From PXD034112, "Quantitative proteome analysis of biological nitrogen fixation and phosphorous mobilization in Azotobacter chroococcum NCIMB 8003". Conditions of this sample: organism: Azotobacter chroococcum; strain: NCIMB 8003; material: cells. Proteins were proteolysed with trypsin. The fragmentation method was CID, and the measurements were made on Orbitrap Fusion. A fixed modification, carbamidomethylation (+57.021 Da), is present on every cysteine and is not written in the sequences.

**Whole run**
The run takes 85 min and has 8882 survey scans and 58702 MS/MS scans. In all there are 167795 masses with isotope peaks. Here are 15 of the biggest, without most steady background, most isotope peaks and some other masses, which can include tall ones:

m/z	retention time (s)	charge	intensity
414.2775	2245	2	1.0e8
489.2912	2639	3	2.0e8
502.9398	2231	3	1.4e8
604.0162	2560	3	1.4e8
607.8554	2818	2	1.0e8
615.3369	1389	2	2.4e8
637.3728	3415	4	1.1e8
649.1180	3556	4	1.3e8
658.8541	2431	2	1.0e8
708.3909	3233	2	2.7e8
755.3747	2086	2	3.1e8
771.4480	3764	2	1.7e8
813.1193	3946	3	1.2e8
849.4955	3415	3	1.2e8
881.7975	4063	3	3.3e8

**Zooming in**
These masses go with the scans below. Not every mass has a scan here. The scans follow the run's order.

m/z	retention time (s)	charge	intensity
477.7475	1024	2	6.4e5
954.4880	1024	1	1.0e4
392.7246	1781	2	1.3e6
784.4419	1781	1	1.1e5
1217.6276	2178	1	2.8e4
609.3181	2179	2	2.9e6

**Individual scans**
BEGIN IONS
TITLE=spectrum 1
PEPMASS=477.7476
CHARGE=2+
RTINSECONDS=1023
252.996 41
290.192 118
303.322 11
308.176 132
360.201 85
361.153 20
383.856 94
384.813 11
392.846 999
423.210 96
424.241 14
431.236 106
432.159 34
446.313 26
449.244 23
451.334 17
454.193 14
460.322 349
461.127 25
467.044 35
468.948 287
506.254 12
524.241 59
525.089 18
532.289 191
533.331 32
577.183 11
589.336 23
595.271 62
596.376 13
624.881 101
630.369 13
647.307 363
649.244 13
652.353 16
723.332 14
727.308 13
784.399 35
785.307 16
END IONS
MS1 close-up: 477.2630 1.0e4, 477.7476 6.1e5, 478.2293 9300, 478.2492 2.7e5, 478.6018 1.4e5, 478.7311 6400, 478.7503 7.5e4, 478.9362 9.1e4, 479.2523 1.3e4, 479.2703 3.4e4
Possible peptides:
- GLHDTAGAGR (prob. 99%)
Ion assignments: 308.18 b3 | 360.20 y4 | 423.21 b4 | 431.24 y5 | 449.24 y9^2 | 506.25 b5-18 | 524.24 b5 | 532.29 y6 | 595.27 b6 | 647.31 y7 | 723.33 b8 | 784.40 y8

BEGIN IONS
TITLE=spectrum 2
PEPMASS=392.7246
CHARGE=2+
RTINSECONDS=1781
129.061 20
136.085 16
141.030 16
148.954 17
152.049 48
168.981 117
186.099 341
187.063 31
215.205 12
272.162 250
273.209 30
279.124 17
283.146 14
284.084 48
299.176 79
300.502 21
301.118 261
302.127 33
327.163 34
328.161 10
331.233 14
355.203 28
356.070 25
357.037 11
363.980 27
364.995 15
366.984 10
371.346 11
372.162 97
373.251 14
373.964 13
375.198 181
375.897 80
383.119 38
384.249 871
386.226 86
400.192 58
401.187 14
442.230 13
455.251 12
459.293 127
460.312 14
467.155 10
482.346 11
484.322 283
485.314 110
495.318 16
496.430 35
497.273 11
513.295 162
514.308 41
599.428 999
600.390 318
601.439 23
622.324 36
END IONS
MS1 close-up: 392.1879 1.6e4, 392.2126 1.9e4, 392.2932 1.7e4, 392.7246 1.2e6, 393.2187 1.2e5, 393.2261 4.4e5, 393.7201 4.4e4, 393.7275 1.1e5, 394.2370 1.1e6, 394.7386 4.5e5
Possible peptides:
- GQDVLPR (prob. 98%)
Ion assignments: 272.16 y2 | 284.08 b3-17 | 301.12 b3 | 302.13 b3 M+1 | 355.20 y6-18^2 | 400.19 b4 | 484.32 y4

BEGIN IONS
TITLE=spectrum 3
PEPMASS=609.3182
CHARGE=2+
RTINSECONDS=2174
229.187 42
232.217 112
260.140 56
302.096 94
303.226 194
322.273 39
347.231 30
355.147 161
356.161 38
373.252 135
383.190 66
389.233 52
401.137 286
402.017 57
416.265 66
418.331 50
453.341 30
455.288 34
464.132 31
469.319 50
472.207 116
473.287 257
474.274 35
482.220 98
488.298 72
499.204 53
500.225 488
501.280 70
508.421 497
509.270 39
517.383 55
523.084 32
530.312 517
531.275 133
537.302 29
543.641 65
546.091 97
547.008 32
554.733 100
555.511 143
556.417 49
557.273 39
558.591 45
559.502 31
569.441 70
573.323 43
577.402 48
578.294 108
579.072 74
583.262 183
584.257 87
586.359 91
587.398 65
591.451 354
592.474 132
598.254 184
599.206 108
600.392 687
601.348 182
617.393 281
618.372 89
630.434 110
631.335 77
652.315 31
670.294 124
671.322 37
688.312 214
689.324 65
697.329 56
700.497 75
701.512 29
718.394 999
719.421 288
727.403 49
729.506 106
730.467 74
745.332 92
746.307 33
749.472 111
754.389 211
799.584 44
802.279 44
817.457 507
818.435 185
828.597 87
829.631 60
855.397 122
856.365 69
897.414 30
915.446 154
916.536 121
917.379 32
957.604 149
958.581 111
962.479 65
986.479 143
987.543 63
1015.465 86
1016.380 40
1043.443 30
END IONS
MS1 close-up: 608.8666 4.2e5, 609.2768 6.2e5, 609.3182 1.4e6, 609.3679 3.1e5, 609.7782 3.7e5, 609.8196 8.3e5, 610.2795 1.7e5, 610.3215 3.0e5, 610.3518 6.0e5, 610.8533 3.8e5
Possible peptides:
- GDEVVTSGGIAGR (prob. 99%)
Ion assignments: 302.10 b3 | 416.27 y4 | 473.29 y5 | 482.22 b5-18 | 500.23 b5 | 530.31 y6 | 583.26 b6-18 | 584.26 b6-18 M+1 | 670.29 b7-18 | 688.31 b7 | 689.32 b7 M+1 | 718.39 y8 | 745.33 b8 | 817.46 y9 | 897.41 b10-18 | 915.45 b10 | 916.54 y10 | 986.48 b11

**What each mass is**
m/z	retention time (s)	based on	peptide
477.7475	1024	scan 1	GLHDTAGAGR
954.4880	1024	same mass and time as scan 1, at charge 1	GLHDTAGAGR
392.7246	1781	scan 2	GQDVLPR
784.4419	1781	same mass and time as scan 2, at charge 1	GQDVLPR
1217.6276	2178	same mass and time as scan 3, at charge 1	GDEVVTSGGIAGR
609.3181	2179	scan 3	GDEVVTSGGIAGR